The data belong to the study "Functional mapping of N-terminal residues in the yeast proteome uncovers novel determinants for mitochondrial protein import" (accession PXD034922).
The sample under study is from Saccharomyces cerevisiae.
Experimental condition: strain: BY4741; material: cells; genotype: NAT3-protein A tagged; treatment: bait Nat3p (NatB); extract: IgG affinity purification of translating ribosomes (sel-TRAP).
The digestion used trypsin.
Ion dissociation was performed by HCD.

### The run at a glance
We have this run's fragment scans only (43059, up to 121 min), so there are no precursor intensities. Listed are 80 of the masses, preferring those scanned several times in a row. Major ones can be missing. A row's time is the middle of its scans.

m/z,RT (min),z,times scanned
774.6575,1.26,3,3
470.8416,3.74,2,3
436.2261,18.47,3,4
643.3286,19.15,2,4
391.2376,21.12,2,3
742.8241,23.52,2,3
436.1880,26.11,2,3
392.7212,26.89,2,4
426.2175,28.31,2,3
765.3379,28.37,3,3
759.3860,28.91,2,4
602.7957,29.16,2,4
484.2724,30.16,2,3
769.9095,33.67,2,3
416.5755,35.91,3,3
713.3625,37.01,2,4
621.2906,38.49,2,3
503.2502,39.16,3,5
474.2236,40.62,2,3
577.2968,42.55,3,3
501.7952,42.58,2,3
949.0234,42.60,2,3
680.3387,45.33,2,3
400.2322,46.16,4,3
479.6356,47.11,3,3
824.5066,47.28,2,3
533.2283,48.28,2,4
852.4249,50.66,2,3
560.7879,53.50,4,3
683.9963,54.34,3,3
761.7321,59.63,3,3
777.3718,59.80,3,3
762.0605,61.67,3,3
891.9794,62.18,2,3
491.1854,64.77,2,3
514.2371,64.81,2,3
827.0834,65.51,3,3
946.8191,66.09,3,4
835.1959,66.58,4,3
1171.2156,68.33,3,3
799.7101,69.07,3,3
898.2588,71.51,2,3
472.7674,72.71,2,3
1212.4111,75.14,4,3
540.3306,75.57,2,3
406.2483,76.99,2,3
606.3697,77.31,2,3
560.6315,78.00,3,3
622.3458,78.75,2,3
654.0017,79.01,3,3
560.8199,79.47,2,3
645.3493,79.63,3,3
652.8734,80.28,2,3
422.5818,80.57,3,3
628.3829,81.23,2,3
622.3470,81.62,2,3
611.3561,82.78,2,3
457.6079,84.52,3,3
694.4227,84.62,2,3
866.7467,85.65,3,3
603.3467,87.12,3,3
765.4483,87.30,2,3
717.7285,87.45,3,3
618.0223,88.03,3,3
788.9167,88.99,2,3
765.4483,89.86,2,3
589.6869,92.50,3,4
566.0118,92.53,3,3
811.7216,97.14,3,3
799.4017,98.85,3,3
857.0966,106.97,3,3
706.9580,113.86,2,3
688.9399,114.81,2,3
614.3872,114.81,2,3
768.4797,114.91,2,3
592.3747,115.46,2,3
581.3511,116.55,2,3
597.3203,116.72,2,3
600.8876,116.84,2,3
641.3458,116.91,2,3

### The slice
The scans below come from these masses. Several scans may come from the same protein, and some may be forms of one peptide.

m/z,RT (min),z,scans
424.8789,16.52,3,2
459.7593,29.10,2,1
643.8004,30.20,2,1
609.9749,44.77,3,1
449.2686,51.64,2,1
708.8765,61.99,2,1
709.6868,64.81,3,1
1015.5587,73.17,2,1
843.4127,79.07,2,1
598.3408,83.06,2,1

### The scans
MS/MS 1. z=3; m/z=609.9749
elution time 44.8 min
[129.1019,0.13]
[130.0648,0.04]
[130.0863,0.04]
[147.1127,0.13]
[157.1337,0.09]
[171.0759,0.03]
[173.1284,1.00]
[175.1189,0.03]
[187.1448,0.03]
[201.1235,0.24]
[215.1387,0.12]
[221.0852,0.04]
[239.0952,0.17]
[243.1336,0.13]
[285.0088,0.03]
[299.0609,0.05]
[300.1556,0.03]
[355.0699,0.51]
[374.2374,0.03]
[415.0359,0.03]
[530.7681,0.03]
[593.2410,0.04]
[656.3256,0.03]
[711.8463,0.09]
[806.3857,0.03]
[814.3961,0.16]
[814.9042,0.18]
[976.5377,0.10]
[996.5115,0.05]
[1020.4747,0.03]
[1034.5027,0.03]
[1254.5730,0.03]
Marked peaks:
m/z 147.1127: y1
m/z 374.2374: y3
m/z 996.5115: y8
m/z 656.3256: y11 2+
m/z 814.3961: y14 2+
m/z 201.1235: b2
m/z 129.1019: y1-H2O
m/z 130.0863: y1-NH3
m/z 711.8463: y12-NH3 2+
m/z 173.1284: a2
m/z 215.1387: int EL-CO
m/z 243.1336: int EL
m/z 814.9042: y14 2+ 13C
Best match: SLSTQDSLNHELENLK (probable, 90%)

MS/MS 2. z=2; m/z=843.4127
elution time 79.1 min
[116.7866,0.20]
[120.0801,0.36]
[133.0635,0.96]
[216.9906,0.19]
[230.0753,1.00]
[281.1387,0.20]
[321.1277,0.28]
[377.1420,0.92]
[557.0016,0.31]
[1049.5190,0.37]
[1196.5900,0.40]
Marked peaks:
m/z 1049.5190: y9
m/z 1196.5900: y10
m/z 230.0753: b2
m/z 377.1420: b3
m/z 120.0801: imm. F
Best match: DNFLFDFNTNPLTK (probable, 90%)

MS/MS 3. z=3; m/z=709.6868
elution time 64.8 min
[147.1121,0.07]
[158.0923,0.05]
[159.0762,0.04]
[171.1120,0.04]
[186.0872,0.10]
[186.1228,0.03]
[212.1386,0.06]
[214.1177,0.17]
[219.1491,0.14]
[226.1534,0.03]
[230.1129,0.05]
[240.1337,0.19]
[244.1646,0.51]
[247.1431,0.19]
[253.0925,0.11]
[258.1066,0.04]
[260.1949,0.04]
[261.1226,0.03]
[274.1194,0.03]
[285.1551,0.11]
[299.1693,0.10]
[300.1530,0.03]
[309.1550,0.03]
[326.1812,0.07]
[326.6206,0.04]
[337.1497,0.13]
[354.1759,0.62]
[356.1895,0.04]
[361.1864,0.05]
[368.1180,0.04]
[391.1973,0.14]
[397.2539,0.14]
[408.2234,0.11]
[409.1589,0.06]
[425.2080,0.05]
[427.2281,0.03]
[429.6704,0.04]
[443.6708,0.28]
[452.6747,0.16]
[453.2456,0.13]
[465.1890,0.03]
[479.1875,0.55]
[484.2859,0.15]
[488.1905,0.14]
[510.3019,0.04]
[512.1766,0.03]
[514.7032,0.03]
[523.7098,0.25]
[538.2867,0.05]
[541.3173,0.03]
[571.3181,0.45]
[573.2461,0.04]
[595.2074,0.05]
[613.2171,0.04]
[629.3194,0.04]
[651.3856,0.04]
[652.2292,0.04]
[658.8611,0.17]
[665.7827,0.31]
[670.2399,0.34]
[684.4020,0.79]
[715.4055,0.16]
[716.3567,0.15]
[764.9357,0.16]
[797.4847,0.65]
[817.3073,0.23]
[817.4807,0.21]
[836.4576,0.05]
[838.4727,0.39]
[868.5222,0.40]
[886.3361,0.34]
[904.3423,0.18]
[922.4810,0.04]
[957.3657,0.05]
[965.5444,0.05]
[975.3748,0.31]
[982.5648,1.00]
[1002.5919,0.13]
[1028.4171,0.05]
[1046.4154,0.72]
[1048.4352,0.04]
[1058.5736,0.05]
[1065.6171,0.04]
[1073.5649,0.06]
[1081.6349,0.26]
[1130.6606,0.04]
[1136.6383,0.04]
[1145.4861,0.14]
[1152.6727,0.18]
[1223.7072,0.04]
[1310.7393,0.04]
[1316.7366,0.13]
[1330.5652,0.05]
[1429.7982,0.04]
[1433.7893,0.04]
Marked peaks:
m/z 147.1121: y1
m/z 260.1949: y2
m/z 397.2539: y3
m/z 484.2859: y4
m/z 571.3181: y5
m/z 684.4020: y6
m/z 797.4847: y7
m/z 868.5222: y8
m/z 982.5648: y9
m/z 1081.6349: y10
m/z 541.3173: y10 2+
m/z 1152.6727: y11
m/z 1223.7072: y12
m/z 1310.7393: y13
m/z 253.0925: b2
m/z 368.1180: b3
m/z 512.1766: b5
m/z 613.2171: b6
m/z 670.2399: b7
m/z 817.3073: b8
m/z 409.1589: b8 2+
m/z 904.3423: b9
m/z 452.6747: b9 2+
m/z 975.3748: b10
m/z 488.1905: b10 2+
m/z 1046.4154: b11
m/z 523.7098: b11 2+
m/z 1145.4861: b12
m/z 573.2461: b12 2+
m/z 1330.5652: b14
m/z 665.7827: b14 2+
m/z 965.5444: y9-NH3
m/z 595.2074: b6-H2O
m/z 652.2292: b7-H2O
m/z 326.6206: b7-H2O 2+
m/z 886.3361: b9-H2O
m/z 443.6708: b9-H2O 2+
m/z 957.3657: b10-H2O
m/z 479.1875: b10-H2O 2+
m/z 514.7032: b11-H2O 2+
m/z 158.0923: int NA-CO
m/z 159.0762: int TG
m/z 171.1120: int AV
m/z 186.0872: int NA
m/z 186.1228: int VN-CO
m/z 214.1177: int VN
m/z 230.1129: int SAA
m/z 285.1551: int AVN
m/z 299.1693: int NAI
m/z 356.1895: int AAVN
Best match: HDDGSTGFSAAVNAILSSHLK (secure, 99%)

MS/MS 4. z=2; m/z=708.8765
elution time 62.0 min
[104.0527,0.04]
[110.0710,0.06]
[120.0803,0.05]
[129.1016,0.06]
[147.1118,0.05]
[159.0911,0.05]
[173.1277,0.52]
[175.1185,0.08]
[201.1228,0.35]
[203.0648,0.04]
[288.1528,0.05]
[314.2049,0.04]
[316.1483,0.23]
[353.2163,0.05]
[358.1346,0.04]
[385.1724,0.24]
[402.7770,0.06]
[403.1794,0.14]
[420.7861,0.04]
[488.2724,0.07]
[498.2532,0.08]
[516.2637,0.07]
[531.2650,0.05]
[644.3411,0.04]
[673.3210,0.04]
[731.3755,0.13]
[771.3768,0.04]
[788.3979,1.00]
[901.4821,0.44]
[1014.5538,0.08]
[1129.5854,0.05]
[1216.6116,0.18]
Marked peaks:
m/z 175.1185: y1
m/z 531.2650: y4
m/z 644.3411: y5
m/z 731.3755: y6
m/z 788.3979: y7
m/z 901.4821: y8
m/z 1129.5854: y10
m/z 1216.6116: y11
m/z 201.1228: b2
m/z 288.1528: b3
m/z 403.1794: b4
m/z 516.2637: b5
m/z 1014.5538: b10
m/z 771.3768: y7-NH3
m/z 385.1724: b4-H2O
m/z 498.2532: b5-H2O
m/z 173.1277: a2
m/z 488.2724: a5
m/z 203.0648: int SD
m/z 316.1483: int ISD
Best match: SISDLIGSLQNNR (secure, 99%)

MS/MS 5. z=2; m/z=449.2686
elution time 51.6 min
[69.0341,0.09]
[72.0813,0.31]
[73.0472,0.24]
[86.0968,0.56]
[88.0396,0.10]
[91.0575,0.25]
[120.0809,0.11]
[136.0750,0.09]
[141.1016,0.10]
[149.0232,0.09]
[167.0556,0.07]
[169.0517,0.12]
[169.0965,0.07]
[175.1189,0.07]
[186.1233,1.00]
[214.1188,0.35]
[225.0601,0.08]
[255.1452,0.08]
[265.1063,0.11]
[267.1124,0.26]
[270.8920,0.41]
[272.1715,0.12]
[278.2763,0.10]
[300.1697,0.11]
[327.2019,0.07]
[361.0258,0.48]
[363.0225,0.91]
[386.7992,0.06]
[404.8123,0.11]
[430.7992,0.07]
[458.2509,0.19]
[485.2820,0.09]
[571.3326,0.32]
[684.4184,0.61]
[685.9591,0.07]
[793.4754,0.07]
Marked peaks:
m/z 175.1189: y1
m/z 272.1715: y2
m/z 458.2509: y3
m/z 571.3326: y4
m/z 684.4184: y5
m/z 214.1188: b2
m/z 327.2019: b3
m/z 255.1452: y2-NH3
m/z 186.1233: a2
m/z 300.1697: int LW
m/z 72.0813: imm. V
m/z 86.0968: imm. L/I
Best match: NVLLWPR (secure, 99%)

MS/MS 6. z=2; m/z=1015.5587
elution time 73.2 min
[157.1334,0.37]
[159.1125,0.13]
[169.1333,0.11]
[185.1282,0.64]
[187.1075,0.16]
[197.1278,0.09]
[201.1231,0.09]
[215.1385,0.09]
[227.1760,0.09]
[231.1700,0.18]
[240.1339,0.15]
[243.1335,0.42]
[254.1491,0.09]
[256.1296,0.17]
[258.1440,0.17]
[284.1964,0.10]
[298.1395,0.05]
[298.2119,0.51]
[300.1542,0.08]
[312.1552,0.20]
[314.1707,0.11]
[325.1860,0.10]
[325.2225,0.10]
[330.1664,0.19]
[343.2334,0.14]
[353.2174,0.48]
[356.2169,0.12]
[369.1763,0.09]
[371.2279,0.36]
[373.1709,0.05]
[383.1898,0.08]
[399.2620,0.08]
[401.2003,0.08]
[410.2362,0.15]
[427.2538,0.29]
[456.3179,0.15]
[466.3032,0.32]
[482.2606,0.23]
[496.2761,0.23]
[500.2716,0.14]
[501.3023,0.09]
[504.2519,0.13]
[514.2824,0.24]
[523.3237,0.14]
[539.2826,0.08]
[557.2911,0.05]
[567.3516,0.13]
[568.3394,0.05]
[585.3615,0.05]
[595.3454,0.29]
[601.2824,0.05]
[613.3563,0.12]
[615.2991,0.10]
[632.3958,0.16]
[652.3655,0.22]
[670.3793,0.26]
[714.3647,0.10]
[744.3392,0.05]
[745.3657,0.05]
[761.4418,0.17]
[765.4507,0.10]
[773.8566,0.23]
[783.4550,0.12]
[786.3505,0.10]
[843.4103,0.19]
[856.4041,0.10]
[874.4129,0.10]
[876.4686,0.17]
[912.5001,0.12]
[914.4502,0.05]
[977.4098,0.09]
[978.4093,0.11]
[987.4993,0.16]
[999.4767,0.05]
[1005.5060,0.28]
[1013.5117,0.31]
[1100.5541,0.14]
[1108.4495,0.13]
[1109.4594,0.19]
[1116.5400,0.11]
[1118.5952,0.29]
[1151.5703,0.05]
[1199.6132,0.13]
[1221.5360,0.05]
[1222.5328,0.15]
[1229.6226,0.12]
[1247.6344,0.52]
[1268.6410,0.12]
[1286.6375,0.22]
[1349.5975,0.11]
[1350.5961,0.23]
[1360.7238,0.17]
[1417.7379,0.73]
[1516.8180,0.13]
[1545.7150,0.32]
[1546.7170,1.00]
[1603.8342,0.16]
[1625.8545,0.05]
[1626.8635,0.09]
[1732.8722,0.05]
Marked peaks:
m/z 231.1700: y2
m/z 632.3958: y6
m/z 761.4418: y7
m/z 876.4686: y8
m/z 1005.5060: y9
m/z 1118.5952: y10
m/z 1247.6344: y11
m/z 1360.7238: y12
m/z 1417.7379: y13
m/z 1516.8180: y14
m/z 1603.8342: y15
m/z 1732.8722: y16
m/z 185.1282: b2
m/z 298.2119: b3
m/z 427.2538: b4
m/z 514.2824: b5
m/z 613.3563: b6
m/z 670.3793: b7
m/z 783.4550: b8
m/z 912.5001: b9
m/z 1625.8545: b15
m/z 987.4993: y9-H2O
m/z 1229.6226: y11-H2O
m/z 496.2761: b5-H2O
m/z 595.3454: b6-H2O
m/z 652.3655: b7-H2O
m/z 765.4507: b8-H2O
m/z 157.1334: a2
m/z 399.2620: a4
m/z 585.3615: a6
m/z 300.1542: int GIE
m/z 312.1552: int LES-H2O
m/z 330.1664: int LES
m/z 356.2169: int ILE
m/z 373.1709: int DEK
m/z 1626.8635: b15 13C
Best match: AILESVGIEIEDEKVSSVL (probable, 90%)

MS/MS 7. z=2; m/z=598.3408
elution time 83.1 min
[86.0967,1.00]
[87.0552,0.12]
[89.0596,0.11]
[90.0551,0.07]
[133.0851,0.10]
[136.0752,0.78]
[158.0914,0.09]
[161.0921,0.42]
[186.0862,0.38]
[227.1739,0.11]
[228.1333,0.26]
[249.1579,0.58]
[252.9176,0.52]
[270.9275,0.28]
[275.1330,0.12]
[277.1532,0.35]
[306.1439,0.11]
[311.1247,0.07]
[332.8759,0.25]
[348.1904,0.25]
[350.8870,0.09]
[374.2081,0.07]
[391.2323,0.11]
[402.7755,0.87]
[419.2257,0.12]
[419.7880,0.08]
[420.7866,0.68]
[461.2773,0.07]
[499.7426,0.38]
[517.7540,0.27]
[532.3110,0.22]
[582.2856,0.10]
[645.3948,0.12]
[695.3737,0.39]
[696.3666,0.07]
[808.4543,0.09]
Marked peaks:
m/z 90.0551: y1
m/z 161.0921: y2
m/z 275.1330: y3
m/z 277.1532: b2
m/z 348.1904: b3
m/z 419.2257: b4
m/z 582.2856: b5
m/z 695.3737: b6
m/z 808.4543: b7
m/z 249.1579: a2
m/z 391.2323: a4
m/z 158.0914: int NA-CO
m/z 186.0862: int NA
m/z 227.1739: int LL
m/z 228.1333: int LN
m/z 306.1439: int AAY
m/z 86.0967: imm. L/I
m/z 87.0552: imm. N
m/z 136.0752: imm. Y
Best match: YLAAYLLLNAA (secure, 99%)

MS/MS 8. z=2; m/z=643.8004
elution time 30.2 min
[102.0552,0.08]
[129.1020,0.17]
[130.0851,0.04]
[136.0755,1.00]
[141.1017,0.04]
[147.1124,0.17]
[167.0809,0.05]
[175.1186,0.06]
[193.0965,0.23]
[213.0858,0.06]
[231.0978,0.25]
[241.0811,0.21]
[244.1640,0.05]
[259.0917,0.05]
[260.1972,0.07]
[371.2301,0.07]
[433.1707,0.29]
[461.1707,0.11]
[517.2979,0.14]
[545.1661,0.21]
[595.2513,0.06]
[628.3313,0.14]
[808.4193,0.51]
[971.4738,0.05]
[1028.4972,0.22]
Marked peaks:
m/z 147.1124: y1
m/z 260.1972: y2
m/z 517.2979: y4
m/z 808.4193: y6
m/z 971.4738: y7
m/z 1028.4972: y8
m/z 259.0917: b2
m/z 129.1020: y1-H2O
m/z 130.0851: y1-NH3
m/z 371.2301: y3-H2O
m/z 628.3313: y5-NH3
m/z 241.0811: b2-H2O
m/z 461.1707: b4-H2O
m/z 102.0552: a1
m/z 231.0978: a2
m/z 136.0755: imm. Y
Best match: EEGYYQQELK (secure, 99%)

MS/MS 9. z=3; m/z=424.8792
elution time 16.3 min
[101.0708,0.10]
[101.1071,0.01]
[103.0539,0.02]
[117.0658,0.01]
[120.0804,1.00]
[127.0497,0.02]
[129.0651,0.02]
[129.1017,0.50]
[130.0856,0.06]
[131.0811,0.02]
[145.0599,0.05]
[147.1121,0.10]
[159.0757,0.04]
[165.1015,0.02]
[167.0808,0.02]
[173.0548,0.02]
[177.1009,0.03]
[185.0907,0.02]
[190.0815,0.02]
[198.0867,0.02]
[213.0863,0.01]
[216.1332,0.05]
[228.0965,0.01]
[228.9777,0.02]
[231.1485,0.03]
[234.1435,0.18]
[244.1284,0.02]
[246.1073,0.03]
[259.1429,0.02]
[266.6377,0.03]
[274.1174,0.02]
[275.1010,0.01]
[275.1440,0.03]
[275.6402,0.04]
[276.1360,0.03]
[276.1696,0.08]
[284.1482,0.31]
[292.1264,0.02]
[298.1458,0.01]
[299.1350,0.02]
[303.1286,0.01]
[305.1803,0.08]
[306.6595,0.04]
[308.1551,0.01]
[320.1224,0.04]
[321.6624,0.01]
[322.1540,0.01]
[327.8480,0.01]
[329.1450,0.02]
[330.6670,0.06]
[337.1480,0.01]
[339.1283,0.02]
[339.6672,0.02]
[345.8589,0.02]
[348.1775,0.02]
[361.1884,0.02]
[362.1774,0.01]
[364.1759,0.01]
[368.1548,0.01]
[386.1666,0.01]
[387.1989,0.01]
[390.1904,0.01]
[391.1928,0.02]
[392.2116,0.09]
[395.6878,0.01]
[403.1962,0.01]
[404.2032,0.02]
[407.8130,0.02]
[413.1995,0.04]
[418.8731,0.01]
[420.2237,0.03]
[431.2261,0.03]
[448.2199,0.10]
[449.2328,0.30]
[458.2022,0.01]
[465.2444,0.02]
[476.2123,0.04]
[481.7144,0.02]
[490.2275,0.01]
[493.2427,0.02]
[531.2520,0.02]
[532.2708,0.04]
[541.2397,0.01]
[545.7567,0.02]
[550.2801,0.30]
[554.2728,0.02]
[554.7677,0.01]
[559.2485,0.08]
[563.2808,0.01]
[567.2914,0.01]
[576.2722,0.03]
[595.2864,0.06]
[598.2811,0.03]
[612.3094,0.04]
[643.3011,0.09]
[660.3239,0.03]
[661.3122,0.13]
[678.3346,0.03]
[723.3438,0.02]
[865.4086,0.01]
Marked peaks:
m/z 147.1121: y1
m/z 493.2427: y4
m/z 276.1696: b2
m/z 391.1928: b3
m/z 129.1017: y1-H2O
m/z 130.0856: y1-NH3
m/z 276.1360: y2-H2O
m/z 476.2123: y4-NH3
m/z 865.4086: y7-NH3
m/z 490.2275: y8-H2O 2+
m/z 259.1429: b2-NH3
m/z 308.1551: b5-H2O 2+
m/z 554.7677: b9-H2O 2+
m/z 101.1071: a1
m/z 418.8731: precursor-H2O 3+
m/z 101.0708: imm. Q
m/z 120.0804: imm. F
Best match: KFDEIFQAM(ox)K (favoured, 70%)

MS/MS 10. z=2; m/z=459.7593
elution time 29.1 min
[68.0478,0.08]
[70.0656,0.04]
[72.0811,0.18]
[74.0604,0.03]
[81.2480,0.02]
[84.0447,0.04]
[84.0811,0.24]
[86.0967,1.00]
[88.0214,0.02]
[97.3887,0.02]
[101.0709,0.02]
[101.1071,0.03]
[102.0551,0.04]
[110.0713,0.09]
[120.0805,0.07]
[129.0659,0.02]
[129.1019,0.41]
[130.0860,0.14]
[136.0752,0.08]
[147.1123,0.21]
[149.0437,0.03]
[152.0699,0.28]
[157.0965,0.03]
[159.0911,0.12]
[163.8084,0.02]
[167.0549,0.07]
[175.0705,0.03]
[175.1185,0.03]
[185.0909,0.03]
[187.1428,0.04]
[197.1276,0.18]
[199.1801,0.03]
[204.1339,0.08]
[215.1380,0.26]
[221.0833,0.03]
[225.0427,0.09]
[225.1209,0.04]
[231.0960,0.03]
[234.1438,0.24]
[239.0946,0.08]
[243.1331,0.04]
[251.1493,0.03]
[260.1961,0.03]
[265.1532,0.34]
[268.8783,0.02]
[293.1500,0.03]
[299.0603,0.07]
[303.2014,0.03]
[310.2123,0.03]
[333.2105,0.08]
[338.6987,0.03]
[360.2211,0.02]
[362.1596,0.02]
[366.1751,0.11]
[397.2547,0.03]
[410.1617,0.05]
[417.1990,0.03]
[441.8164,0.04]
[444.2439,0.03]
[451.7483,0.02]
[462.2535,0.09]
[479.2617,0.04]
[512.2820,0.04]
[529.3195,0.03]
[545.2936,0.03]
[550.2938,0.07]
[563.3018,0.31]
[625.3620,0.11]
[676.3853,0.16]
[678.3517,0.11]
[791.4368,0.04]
Marked peaks:
m/z 147.1123: y1
m/z 234.1438: y2
m/z 333.2105: y3
m/z 462.2535: y4
m/z 563.3018: y5
m/z 676.3853: y6
m/z 338.6987: y6 2+
m/z 243.1331: b2
m/z 129.1019: y1-H2O
m/z 130.0860: y1-NH3
m/z 444.2439: y4-H2O
m/z 545.2936: y5-H2O
m/z 225.1209: b2-H2O
m/z 102.0551: a1
m/z 215.1380: a2
m/z 231.0960: int TE
m/z 417.1990: int TEVS
m/z 72.0811: imm. V
m/z 74.0604: imm. T
m/z 84.0447: imm. E-H2O
m/z 84.0811: imm. K-NH3
m/z 86.0967: imm. L/I
m/z 101.1071: imm. K
Best match: ELITEVSK (secure, 99%)

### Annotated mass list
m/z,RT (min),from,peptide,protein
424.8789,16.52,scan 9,KFDEIFQAM(ox)K (uncertain),"RAD50, if the peptide is right"
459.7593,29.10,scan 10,ELITEVSK,RRP15
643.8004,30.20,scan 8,EEGYYQQELK,RBL2
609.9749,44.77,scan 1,SLSTQDSLNHELENLK,RAD50
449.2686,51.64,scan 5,NVLLWPR,RAD1
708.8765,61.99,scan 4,SISDLIGSLQNNR,RAD1
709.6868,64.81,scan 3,HDDGSTGFSAAVNAILSSHLK,RRP15
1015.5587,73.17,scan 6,AILESVGIEIEDEKVSSVL,RPP2A
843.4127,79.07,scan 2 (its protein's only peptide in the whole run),DNFLFDFNTNPLTK,SAE2 (rests on one peptide)
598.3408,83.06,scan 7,YLAAYLLLNAA,RPP2A

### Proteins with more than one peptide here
- Scans 3 and 10: 2 peptides of Ribosomal RNA-processing protein 15 (RRP15, Q06511). These scans cover residues 95-115 and 227-234 of its 250 residues.
- Scans 4 and 5: 2 peptides of DNA repair protein RAD1 (RAD1, P06777). These scans cover residues 295-301 and 866-878 of its 1100 residues.
- Scans 6 and 7: 2 peptides of Large ribosomal subunit protein P2A (RPP2A, P05319). These scans cover residues 3-13 and 24-42 of its 106 residues.